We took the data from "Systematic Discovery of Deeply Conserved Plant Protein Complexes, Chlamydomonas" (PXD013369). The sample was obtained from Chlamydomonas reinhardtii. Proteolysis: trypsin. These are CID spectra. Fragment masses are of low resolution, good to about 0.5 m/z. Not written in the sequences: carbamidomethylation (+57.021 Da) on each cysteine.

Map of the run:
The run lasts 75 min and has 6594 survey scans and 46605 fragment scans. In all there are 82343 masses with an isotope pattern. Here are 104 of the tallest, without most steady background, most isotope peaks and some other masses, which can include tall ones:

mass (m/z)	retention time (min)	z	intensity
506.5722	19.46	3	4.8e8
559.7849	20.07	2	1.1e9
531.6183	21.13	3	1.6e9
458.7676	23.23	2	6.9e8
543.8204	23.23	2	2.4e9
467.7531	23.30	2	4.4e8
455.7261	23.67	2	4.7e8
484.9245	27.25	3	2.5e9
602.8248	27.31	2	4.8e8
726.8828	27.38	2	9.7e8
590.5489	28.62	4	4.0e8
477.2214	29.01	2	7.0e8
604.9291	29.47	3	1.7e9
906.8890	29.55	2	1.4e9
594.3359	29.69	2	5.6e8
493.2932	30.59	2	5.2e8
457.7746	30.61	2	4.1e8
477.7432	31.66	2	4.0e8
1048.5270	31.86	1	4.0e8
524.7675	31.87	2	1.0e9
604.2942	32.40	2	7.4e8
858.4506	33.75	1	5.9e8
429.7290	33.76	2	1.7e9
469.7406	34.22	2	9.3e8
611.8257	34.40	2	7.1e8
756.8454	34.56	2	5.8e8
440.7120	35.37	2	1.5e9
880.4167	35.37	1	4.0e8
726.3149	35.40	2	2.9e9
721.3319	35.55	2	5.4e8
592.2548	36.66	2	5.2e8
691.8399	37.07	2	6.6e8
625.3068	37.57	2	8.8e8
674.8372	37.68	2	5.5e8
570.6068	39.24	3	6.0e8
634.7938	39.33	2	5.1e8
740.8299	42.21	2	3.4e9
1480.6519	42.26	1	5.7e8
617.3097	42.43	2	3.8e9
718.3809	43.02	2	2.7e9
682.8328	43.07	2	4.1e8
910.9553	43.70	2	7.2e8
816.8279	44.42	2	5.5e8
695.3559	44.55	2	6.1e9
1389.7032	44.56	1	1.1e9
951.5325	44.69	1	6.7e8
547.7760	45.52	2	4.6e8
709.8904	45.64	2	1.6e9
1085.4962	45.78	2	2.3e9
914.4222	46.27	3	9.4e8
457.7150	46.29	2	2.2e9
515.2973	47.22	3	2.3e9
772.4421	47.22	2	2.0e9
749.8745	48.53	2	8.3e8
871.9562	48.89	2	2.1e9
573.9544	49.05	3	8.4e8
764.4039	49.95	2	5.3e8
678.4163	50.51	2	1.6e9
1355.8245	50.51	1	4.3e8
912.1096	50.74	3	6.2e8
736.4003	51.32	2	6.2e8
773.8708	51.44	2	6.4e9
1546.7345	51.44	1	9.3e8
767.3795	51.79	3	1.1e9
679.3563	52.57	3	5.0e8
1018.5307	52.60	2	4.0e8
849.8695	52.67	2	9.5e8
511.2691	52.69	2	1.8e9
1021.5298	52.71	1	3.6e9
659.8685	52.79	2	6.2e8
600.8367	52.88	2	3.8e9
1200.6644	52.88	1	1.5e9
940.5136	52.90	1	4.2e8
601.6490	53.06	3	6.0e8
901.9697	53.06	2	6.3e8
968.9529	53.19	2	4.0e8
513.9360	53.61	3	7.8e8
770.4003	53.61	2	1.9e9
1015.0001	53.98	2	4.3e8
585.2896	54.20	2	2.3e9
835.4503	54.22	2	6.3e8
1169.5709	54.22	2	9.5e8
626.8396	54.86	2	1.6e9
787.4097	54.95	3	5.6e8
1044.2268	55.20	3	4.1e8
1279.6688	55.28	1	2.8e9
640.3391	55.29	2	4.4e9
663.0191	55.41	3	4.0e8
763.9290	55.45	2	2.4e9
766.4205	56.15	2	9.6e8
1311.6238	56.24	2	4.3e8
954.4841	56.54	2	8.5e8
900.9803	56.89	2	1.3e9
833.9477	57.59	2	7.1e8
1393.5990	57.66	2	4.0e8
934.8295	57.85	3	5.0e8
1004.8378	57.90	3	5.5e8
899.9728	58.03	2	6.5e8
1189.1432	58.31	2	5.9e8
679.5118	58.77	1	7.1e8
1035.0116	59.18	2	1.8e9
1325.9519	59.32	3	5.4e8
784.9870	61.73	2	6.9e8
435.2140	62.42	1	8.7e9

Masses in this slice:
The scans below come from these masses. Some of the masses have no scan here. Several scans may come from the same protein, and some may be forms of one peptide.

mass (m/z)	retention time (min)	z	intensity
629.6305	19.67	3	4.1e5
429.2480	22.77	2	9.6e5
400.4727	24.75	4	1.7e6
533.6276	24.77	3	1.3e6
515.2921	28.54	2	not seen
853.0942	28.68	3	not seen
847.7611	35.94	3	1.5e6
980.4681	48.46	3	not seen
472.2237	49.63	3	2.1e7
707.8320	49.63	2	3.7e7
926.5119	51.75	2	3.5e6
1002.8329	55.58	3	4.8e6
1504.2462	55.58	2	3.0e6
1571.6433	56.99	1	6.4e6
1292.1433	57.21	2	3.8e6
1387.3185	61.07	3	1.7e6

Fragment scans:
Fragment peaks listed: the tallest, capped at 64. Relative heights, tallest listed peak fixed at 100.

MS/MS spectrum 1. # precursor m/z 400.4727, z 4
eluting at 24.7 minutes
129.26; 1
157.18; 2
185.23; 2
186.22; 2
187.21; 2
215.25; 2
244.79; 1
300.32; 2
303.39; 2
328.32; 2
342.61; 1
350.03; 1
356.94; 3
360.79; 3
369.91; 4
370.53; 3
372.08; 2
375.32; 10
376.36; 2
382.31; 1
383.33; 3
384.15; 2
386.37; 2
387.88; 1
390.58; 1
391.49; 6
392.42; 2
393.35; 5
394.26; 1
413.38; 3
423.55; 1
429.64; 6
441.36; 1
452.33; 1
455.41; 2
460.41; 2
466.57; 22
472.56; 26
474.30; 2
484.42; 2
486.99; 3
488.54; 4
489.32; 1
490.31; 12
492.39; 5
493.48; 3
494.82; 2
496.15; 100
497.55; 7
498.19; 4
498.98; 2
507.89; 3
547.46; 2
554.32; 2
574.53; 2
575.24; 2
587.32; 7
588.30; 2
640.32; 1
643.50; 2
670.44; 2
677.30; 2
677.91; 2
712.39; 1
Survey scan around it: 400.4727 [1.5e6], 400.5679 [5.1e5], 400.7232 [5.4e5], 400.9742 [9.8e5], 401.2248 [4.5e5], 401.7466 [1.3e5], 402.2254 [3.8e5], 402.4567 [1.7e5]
What each peak is: 496.15 y12+++, 472.56 y11+++, 490.31 y12-H2O+++ or y12-NH3+++, 375.32 y3-H2O, 492.39 y4, 393.35 y3, 474.30 y4-H2O, 677.30 b11++, 185.23 b2, 376.36 y3-H2O isotope, 394.26 y3 isotope
ID: LAEHYKDHIVFVK
Match confidence: almost certain, 99%
Other possibilities: none

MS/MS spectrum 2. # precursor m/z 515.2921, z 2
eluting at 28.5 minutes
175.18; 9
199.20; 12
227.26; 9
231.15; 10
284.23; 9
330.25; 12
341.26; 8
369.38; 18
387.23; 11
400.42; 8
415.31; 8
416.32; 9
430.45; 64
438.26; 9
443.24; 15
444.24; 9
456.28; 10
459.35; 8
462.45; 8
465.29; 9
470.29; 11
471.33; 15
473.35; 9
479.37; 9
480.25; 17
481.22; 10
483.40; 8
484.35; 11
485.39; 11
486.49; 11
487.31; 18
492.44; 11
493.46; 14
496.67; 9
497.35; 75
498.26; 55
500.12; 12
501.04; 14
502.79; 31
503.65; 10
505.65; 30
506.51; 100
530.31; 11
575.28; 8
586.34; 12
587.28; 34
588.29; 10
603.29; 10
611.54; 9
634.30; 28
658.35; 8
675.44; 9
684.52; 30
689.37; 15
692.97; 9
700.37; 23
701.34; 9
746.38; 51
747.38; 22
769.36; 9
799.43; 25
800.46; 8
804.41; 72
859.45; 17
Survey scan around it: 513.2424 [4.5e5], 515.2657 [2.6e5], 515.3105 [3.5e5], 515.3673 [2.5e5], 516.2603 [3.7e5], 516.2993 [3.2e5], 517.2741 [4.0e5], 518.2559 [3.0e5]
What each peak is: 506.51 precursor-H2O++, 587.28 y7, 799.43 y9, 700.37 y8, 443.24 b4, 330.25 b3, 530.31 y6, 231.15 b2, 588.29 y7 isotope, 701.34 y8 isotope, 800.46 y9 isotope, 400.42 y9++
ID: VMVLGPAASGK
Match confidence: almost certain, 98%
Other possibilities: none

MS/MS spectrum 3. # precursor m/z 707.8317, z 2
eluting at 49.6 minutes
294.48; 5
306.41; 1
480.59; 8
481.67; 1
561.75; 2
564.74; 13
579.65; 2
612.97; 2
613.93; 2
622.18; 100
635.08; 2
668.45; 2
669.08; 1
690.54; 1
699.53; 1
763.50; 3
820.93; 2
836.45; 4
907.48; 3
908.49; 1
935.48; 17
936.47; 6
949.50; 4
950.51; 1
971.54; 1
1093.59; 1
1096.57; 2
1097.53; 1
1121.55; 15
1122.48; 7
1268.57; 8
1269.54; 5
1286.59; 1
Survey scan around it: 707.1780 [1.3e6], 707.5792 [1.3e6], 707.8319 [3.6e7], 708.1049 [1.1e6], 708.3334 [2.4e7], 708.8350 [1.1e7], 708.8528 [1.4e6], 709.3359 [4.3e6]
What each peak is: 622.18 y9++, 935.48 b8, 1121.55 b9, 564.74 y8++, 1268.57 b10, 1122.48 b9 isotope, 936.47 b8 isotope, 1269.54 b10 isotope, 836.45 b7, 907.48 a8
ID: GDDRFNMVWFK
Match confidence: almost certain, 99%
Other possibilities: none

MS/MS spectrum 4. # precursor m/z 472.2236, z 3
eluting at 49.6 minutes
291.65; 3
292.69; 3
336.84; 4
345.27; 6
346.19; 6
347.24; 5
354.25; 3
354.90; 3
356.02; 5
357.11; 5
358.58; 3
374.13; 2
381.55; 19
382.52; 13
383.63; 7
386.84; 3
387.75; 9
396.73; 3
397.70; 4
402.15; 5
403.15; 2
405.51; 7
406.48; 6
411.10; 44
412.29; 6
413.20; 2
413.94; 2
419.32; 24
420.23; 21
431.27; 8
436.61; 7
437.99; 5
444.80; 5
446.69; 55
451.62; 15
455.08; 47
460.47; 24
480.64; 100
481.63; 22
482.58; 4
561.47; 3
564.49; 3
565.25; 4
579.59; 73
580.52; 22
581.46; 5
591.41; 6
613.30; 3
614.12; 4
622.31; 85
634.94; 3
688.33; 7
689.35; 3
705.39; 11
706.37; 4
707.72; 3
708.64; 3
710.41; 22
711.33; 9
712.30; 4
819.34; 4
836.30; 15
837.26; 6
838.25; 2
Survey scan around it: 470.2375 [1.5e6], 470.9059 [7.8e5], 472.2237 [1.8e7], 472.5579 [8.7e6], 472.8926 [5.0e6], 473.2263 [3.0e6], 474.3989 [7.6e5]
What each peak is: 480.64 y3, 579.59 y4, 481.63 y3 isotope, 580.52 y4 isotope, 710.41 y5, 836.30 b7, 705.39 b6, 711.33 y5 isotope, 837.26 b7 isotope, 591.41 b5, 706.37 b6 isotope
ID: GDDRFNMVWFK
Match confidence: almost certain, 99%
Other possibilities: none

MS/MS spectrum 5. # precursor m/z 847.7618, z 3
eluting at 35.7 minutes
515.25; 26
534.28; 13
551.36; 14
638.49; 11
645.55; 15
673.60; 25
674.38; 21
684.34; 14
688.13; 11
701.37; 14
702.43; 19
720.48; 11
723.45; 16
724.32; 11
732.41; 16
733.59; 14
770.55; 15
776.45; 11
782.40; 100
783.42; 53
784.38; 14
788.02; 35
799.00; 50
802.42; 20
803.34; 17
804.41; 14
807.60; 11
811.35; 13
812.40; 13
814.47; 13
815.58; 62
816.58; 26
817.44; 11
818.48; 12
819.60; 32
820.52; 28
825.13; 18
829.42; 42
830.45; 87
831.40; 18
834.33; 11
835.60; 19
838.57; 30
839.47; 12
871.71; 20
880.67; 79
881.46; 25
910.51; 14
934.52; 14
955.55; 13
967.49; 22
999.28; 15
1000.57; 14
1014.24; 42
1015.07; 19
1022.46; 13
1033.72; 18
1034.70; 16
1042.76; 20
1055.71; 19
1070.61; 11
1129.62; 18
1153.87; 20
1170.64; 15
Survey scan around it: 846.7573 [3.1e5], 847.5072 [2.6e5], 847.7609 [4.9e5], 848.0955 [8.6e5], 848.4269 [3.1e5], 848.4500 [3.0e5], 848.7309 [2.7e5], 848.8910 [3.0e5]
What each peak is: 782.40 y8, 880.67 b19++, 783.42 y8 isotope, 1014.24 b22++, 788.02 b17++, 515.25 y5, 967.49 y10, 1042.76 b23++, 723.45 b16++, 910.51 y9, 688.13 b15++, 834.33 y18++, 638.49 b14++
ID: VVLHPAAADGTGGEVAEGQPGLGPADR
Match confidence: highly likely, 90%
Other possibilities: none

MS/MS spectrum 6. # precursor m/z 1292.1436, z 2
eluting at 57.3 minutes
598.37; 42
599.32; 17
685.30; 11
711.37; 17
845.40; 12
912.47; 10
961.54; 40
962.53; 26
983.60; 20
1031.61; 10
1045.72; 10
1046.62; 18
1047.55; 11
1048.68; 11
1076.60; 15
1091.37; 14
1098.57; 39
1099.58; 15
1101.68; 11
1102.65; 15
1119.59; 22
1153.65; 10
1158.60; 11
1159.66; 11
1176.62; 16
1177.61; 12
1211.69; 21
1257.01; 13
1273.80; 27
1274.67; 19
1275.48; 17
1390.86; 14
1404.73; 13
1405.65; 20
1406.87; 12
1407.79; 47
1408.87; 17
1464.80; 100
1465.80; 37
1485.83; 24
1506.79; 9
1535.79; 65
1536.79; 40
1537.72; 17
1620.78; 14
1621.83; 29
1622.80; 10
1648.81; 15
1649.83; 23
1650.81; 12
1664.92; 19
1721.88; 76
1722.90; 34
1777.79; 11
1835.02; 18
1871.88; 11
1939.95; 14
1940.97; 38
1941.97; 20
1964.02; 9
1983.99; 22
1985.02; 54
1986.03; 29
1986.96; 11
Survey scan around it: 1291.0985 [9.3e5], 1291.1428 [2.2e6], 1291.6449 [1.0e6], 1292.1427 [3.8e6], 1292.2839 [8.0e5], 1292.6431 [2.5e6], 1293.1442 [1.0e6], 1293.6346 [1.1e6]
What each peak is: 1464.80 y14, 1721.88 y17, 1535.79 y15, 1407.79 y13, 1536.79 y15 isotope, 1098.57 y10, 1465.80 y14 isotope, 1722.90 y17 isotope, 1273.80 b12, 1485.83 b14, 1119.59 b10, 1211.69 y11, 983.60 y9, 1664.92 y16, 1274.67 b12 isotope, 1835.02 y18, 1046.62 y20++, 1408.87 y13 isotope, 1176.62 b11, 1102.65 b10-NH3, 1099.58 y10 isotope, 845.40 b7-NH3, 1177.61 b11 isotope, 1101.68 b10-H2O, 1048.68 b9, 1159.66 b11-NH3, 1158.60 b11-H2O, 685.30 y5, 912.47 y8, 1031.61 b9-NH3, 1964.02 y19
ID: TYNLQEIGEAGPVIDAGGIFEYAR
Match confidence: almost certain, 99%
Other possibilities: none

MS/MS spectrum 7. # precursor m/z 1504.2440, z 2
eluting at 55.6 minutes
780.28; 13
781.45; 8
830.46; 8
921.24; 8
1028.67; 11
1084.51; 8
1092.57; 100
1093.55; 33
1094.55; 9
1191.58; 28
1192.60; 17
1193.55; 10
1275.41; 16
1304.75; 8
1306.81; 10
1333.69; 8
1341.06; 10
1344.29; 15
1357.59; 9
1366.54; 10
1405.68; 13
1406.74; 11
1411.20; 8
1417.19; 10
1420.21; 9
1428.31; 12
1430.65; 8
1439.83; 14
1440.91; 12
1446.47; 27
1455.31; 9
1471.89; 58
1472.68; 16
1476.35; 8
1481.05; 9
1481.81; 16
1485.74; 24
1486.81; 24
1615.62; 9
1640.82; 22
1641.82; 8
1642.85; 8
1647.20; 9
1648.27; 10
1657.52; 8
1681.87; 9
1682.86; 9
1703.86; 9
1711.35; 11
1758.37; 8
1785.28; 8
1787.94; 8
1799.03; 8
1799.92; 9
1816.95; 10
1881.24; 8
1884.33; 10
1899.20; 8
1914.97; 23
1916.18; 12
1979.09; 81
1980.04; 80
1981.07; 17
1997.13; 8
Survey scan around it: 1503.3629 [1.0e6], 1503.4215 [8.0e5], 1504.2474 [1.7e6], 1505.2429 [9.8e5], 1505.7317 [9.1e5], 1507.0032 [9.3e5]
What each peak is: 1092.57 y9, 1979.09 y17, 1980.04 y17 isotope, 1093.55 y9 isotope, 1191.58 y10, 1192.60 y10 isotope, 1275.41 y22++, 780.28 y6, 1405.68 y12, 1406.74 y12 isotope, 1816.95 b16, 1681.87 y14, 1682.86 y14 isotope, 1703.86 b15, 1799.03 b16-H2O, 1304.75 y11, 781.45 y6 isotope
ID: DN[Deamidated]IDTDQIIPAEYLTLVPSKPDEYEK
Match confidence: about even, 45%
Other possibilities: DNIDTDQIIPAEYLTLVPSKPDEYEK as its M+1 isotope (less likely, 30%); DNIDTDQ[Deamidated]IIPAEYLTLVPSKPDEYEK (less likely, 15%)

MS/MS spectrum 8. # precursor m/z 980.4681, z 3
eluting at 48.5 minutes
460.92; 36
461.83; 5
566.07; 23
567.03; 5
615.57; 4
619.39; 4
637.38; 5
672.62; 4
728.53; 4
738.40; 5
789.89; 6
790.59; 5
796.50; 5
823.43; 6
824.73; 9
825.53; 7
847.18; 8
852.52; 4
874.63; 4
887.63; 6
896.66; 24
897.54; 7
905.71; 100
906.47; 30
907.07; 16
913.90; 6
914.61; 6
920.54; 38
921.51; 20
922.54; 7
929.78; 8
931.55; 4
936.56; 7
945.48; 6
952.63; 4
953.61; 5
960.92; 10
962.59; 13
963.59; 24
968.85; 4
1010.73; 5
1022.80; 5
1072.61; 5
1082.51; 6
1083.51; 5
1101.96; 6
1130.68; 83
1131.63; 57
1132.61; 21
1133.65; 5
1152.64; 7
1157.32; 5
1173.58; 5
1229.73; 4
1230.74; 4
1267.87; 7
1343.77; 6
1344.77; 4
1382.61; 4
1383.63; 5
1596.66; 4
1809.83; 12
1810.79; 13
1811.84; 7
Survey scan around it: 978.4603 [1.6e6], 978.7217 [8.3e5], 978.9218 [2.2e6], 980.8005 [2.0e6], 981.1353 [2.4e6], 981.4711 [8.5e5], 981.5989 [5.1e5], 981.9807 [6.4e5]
What each peak is: none
ID: no confident match

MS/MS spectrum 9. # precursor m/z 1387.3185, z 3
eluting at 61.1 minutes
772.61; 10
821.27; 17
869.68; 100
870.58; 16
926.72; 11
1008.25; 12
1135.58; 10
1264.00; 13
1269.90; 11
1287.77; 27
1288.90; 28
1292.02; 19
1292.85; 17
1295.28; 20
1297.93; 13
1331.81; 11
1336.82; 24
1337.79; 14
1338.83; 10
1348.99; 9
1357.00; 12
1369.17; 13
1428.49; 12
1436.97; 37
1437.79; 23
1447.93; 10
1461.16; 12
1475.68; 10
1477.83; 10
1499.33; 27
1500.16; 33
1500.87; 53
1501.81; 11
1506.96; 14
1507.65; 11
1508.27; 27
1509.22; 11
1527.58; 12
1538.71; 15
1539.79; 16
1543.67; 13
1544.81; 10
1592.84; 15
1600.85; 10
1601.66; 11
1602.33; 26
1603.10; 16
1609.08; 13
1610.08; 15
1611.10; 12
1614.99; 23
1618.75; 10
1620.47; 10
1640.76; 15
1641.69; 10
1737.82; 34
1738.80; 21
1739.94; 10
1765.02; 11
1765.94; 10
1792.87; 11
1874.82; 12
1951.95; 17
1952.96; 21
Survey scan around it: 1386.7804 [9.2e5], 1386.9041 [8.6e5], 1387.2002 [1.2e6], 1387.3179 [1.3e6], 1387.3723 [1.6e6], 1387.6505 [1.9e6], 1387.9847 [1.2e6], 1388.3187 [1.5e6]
What each peak is: 1436.97 y24++, 1287.77 b12, 1874.82 y32++, 1792.87 y31++, 1447.93 y12
ID: SLVLYPSPEDSVPICCDLVYNPPPPADFFTQ[Deamidated]GTFCR
Match confidence: more likely than not, 70%
Other possibilities: SLVLYPSPEDSVPICCDLVYNPPPPADFFTQGTFCR as its M+1 isotope (less likely, 15%)

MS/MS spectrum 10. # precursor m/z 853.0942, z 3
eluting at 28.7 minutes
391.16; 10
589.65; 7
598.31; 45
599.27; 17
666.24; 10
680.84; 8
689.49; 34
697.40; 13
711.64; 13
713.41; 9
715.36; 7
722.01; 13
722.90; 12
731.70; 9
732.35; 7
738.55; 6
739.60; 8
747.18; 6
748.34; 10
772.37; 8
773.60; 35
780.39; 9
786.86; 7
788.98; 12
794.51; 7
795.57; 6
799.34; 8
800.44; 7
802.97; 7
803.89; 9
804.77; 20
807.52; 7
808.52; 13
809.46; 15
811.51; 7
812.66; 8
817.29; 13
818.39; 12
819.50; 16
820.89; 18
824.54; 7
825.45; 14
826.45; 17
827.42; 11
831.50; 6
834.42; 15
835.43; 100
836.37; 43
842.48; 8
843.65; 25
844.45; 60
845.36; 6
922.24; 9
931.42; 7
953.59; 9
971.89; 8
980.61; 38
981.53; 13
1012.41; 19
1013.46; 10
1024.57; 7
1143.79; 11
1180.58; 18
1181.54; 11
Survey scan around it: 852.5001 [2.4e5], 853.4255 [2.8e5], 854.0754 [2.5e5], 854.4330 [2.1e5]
What each peak is: 844.45 b8, 598.31 y5, 980.61 b19++, 773.60 y14++, 689.49 y12++, 1012.41 b10, 1180.58 b12, 826.45 b8-H2O, 599.27 y5 isotope, 834.42 y23+++, 825.45 y7, 697.40 y6, 1143.79 b22++, 827.42 b8-H2O isotope, 1181.54 b12 isotope, 1013.46 b10 isotope, 953.59 y8, 922.24 y17++ or b18-H2O++, 931.42 b18++, 807.52 y7-H2O, 1024.57 y9, 802.97 b16++, 715.36 b7, 845.36 b8 isotope
ID: GGKDLDEEPAPAPQQAQQVPTQPR
Match confidence: highly likely, 90%
Other possibilities: none

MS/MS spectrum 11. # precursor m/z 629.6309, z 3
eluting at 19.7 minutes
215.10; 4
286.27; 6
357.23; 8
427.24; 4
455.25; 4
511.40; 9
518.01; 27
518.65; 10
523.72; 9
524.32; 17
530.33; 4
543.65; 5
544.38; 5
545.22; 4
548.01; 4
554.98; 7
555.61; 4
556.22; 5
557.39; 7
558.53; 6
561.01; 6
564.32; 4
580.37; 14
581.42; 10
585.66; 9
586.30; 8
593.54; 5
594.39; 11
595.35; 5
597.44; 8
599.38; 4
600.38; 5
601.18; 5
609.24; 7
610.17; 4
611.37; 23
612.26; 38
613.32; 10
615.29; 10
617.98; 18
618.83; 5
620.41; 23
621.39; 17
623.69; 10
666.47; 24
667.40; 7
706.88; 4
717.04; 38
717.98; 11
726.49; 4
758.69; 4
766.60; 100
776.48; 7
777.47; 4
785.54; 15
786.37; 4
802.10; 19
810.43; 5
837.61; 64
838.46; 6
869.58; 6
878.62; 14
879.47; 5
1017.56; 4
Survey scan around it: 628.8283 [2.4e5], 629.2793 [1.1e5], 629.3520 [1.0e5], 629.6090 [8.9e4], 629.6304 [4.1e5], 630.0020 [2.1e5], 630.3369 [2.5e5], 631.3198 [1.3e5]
What each peak is: none
ID: unidentified

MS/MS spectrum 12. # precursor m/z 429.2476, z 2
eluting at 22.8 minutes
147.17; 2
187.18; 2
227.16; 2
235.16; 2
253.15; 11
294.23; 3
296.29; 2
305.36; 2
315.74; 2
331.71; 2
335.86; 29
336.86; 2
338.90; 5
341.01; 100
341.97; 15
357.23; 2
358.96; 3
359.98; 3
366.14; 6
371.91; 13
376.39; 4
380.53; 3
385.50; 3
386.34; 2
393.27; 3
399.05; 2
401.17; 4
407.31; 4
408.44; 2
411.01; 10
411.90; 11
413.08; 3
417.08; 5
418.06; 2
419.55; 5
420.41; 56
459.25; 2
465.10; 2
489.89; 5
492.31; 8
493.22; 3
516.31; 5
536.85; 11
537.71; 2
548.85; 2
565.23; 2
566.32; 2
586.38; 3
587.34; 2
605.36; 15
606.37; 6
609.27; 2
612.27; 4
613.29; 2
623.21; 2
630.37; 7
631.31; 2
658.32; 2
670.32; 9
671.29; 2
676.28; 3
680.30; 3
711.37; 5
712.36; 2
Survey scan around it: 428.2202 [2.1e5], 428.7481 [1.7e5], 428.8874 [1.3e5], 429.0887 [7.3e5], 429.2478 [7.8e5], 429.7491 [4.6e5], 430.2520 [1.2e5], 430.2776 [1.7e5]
What each peak is: 420.41 precursor-H2O++, 605.36 y5, 371.91 y6++, 253.15 b2, 492.31 y4, 606.37 y5 isotope, 366.14 b3, 711.37 b6, 612.27 b5, 393.27 y3, 493.22 y4 isotope, 712.36 b6 isotope, 613.29 b5 isotope
ID: DHIVFVK
Match confidence: almost certain, 98%
Other possibilities: none

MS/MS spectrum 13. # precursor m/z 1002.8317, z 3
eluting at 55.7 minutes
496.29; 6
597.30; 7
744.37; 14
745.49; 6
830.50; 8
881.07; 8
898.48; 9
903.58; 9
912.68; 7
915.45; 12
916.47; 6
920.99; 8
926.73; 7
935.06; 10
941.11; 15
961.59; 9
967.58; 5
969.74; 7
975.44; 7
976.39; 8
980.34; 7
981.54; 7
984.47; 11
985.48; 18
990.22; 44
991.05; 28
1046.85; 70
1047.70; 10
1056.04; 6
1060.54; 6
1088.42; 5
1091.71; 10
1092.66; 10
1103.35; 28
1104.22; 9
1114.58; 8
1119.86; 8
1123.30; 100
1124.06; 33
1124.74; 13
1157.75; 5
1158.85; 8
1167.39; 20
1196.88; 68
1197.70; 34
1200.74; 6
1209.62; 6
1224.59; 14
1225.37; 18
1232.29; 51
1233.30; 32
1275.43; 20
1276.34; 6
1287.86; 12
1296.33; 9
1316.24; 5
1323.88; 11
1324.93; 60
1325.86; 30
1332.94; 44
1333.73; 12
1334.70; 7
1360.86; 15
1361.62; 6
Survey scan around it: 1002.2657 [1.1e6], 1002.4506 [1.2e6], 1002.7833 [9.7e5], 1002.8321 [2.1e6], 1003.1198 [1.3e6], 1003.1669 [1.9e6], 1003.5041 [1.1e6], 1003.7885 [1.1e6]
What each peak is: 1046.85 y18++, 1196.88 b11, 1332.94 y23++, 990.22 y17++, 1197.70 b11 isotope, 1103.35 y19++, 1167.39 y20++, 1275.43 y22++, 915.45 b8, 1287.86 y11-NH3, 1323.88 y23-H2O++, 898.48 b8-NH3, 916.47 b8 isotope
ID: DNIDTDQIIPAEYLTLVPSKPDEYEK
Match confidence: highly likely, 90%
Other possibilities: none

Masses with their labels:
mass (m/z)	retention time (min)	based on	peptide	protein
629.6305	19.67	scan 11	unlabelled	-
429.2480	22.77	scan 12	DHIVFVK	EF-Hand domain-containing thioredoxin (A0ABF7PHG1)
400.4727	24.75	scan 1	LAEHYKDHIVFVK	EF-Hand domain-containing thioredoxin (A0ABF7PHG1)
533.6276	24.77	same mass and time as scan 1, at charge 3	LAEHYKDHIVFVK	EF-Hand domain-containing thioredoxin (A0ABF7PHG1)
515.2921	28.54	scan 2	VMVLGPAASGK	adenylate kinase (A0A2K3D425)
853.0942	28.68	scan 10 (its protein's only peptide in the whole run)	GGKDLDEEPAPAPQQAQQVPTQPR	Uncharacterized protein (A0A2K3DEX7) (rests on one peptide)
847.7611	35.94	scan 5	VVLHPAAADGTGGEVAEGQPGLGPADR	adenylate kinase (A0A2K3D425)
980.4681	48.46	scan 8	unlabelled	-
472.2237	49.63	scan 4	GDDRFNMVWFK	Pherophorin domain-containing protein (A0A2K3DL05)
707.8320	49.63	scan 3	GDDRFNMVWFK	Pherophorin domain-containing protein (A0A2K3DL05)
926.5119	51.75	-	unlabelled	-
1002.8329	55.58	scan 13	DNIDTDQIIPAEYLTLVPSKPDEYEK	LEU1Sm
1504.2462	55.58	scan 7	DN[Deamidated]IDTDQIIPAEYLTLVPSKPDEYEK (uncertain)	LEU1Sm
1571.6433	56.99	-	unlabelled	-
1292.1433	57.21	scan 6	TYNLQEIGEAGPVIDAGGIFEYAR	LEU1Sm
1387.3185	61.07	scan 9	SLVLYPSPEDSVPICCDLVYNPPPPADFFTQ[Deamidated]GTFCR (uncertain)	Pherophorin domain-containing protein (A0A2K3DL05)

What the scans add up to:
- Scans 1 and 12: 2 peptides of EF-Hand domain-containing thioredoxin (CHLREDRAFT_205510, A0ABF7PHG1). These scans cover residues 235-247 of its 358 residues.
- Scans 2 and 5: 2 peptides of adenylate kinase (CHLRE_12g519950v5, A0A2K3D425). These scans cover residues 1241-1251 and 1624-1650 of its 2540 residues.
- Scans 3, 4 and 9: 2 peptides of Pherophorin domain-containing protein (CHLRE_07g346900v5, A0A2K3DL05). These scans cover residues 140-150 and 183-218 of its 256 residues.
- Scans 6, 7 and 13: 2 peptides of 3-isopropylmalate dehydratase (LEU1Sm, D5LB14). These scans cover residues 45-70 and 183-206 of its 214 residues.